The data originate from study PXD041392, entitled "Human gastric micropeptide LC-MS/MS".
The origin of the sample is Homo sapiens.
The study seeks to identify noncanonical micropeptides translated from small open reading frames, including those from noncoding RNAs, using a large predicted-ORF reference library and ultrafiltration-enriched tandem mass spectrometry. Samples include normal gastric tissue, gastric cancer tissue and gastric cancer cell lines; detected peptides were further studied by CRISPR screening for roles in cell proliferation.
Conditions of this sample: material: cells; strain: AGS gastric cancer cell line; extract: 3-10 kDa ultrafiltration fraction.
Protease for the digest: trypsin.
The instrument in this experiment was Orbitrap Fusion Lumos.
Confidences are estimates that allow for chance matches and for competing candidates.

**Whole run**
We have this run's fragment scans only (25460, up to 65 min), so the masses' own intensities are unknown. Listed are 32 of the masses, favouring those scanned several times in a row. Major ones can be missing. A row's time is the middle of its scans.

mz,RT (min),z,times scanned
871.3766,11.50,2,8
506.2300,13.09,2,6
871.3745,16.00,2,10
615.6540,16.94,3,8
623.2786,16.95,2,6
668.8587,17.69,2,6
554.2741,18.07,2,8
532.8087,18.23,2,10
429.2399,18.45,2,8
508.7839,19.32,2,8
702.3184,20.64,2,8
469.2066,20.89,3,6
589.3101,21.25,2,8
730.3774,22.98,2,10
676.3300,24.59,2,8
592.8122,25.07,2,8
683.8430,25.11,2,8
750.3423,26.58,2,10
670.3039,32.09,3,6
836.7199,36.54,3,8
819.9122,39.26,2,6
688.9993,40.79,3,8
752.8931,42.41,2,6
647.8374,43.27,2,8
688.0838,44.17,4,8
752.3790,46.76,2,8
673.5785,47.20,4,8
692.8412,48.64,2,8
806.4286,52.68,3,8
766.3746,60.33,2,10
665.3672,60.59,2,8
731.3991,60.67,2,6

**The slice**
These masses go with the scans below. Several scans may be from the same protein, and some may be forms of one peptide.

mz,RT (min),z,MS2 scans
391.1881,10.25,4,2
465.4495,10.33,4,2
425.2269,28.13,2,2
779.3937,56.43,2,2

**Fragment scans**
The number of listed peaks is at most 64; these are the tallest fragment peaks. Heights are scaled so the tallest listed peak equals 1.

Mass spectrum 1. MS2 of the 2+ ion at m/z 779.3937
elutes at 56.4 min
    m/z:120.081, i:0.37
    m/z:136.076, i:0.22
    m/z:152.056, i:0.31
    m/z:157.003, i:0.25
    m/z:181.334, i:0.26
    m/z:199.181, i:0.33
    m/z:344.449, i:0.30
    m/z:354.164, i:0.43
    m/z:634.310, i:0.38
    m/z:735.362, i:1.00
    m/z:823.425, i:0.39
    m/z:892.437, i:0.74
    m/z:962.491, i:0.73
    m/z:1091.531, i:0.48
Peaks accounted for:
- 634.31: y5
- 735.36: y6
- 962.49: y8
- 1091.53: y9
- 354.16: b3
- 823.43: b7
First choice: (-17.03)-QLELENLTTQETR, probability 0.90
Source protein: Tyrosine-protein phosphatase non-receptor type 1 (PTPN1, P18031)

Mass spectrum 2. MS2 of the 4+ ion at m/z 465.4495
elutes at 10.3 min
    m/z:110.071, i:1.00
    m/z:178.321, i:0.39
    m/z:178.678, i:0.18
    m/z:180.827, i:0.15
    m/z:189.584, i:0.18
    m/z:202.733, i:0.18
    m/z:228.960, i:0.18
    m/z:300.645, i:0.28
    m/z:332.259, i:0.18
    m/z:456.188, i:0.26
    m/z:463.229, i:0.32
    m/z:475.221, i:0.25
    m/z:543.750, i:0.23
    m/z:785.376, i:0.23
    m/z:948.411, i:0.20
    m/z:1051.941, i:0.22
Peaks accounted for:
- 463.23: y5
- 300.65: y6++
- 785.38: y8
- 948.41: y9
- 456.19: b5
- 110.07: imm H
First choice: HGSSSGSSSHYGQHGSGSR, probability 0.90
Source protein: Hornerin (HRNR, Q86YZ3), a common contaminant

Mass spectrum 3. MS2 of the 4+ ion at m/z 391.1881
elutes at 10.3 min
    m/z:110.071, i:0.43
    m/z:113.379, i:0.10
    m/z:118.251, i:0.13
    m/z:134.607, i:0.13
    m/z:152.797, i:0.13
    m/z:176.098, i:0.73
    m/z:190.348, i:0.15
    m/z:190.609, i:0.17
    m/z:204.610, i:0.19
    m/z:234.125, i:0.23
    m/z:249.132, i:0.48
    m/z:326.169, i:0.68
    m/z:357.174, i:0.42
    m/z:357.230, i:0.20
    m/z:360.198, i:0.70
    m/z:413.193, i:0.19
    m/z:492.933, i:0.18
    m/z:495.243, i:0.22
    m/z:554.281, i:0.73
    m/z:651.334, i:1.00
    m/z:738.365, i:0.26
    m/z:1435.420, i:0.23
Peaks accounted for:
- 360.20: y3
- 249.13: y4++
- 554.28: y5
- 651.33: y6
- 326.17: y6++
- 738.37: y7
- 176.10: b3++
- 204.61: b4++
- 495.24: b5
- 110.07: imm H
First choice: GRHGSGSGQSPGHGQR, probability 0.99
Source protein: Hornerin (HRNR, Q86YZ3), a common contaminant

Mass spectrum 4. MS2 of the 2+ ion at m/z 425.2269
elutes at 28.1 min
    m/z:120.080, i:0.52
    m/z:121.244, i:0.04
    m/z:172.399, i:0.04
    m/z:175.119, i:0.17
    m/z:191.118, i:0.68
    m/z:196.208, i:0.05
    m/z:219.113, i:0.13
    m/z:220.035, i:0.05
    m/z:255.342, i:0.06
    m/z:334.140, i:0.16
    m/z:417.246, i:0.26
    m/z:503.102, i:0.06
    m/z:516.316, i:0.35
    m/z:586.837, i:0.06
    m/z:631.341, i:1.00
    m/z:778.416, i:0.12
Peaks accounted for:
- 175.12: y1
- 417.25: y3
- 516.32: y4
- 631.34: y5
- 778.42: y6
- 219.11: b2
- 334.14: b3
- 191.12: a2
- 120.08: imm F
First choice: AFDVLER, probability 0.99
Source protein: Intraflagellar transport protein 56 (IFT56, A0AVF1)

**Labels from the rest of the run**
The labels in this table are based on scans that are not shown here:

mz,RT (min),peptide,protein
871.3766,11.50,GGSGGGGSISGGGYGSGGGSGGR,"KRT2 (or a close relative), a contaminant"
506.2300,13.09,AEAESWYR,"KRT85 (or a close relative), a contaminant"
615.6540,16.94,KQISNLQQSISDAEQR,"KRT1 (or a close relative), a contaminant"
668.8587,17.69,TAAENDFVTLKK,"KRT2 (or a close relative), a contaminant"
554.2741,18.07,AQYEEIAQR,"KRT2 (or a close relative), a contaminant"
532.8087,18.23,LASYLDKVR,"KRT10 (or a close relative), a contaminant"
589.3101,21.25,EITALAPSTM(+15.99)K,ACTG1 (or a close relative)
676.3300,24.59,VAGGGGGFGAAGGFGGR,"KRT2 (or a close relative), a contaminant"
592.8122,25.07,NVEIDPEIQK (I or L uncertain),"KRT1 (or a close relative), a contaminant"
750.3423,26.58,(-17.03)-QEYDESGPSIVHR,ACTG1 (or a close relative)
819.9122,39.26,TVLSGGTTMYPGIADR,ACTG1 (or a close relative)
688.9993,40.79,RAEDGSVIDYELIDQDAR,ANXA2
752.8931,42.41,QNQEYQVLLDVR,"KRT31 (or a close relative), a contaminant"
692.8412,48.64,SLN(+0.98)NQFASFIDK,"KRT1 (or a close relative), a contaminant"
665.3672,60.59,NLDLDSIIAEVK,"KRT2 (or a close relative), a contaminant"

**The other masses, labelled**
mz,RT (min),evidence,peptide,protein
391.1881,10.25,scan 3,GRHGSGSGQSPGHGQR,"HRNR, a contaminant"
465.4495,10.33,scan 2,HGSSSGSSSHYGQHGSGSR,"HRNR, a contaminant"
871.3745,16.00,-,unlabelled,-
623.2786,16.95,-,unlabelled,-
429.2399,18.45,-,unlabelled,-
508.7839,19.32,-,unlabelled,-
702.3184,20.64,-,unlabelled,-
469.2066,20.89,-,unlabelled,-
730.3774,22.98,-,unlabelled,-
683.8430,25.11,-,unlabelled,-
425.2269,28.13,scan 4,AFDVLER,IFT56
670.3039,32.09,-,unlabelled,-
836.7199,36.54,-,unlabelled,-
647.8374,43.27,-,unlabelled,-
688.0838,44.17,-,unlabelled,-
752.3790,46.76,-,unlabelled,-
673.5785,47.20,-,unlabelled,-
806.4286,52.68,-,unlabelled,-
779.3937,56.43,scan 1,(-17.03)-QLELENLTTQETR,PTPN1
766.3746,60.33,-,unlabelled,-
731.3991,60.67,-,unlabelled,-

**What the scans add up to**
- Scans 2 and 3: 2 peptides of Hornerin (HRNR, Q86YZ3), a common contaminant. These scans cover residues 881-896 and 1209-1227 of its 2850 residues.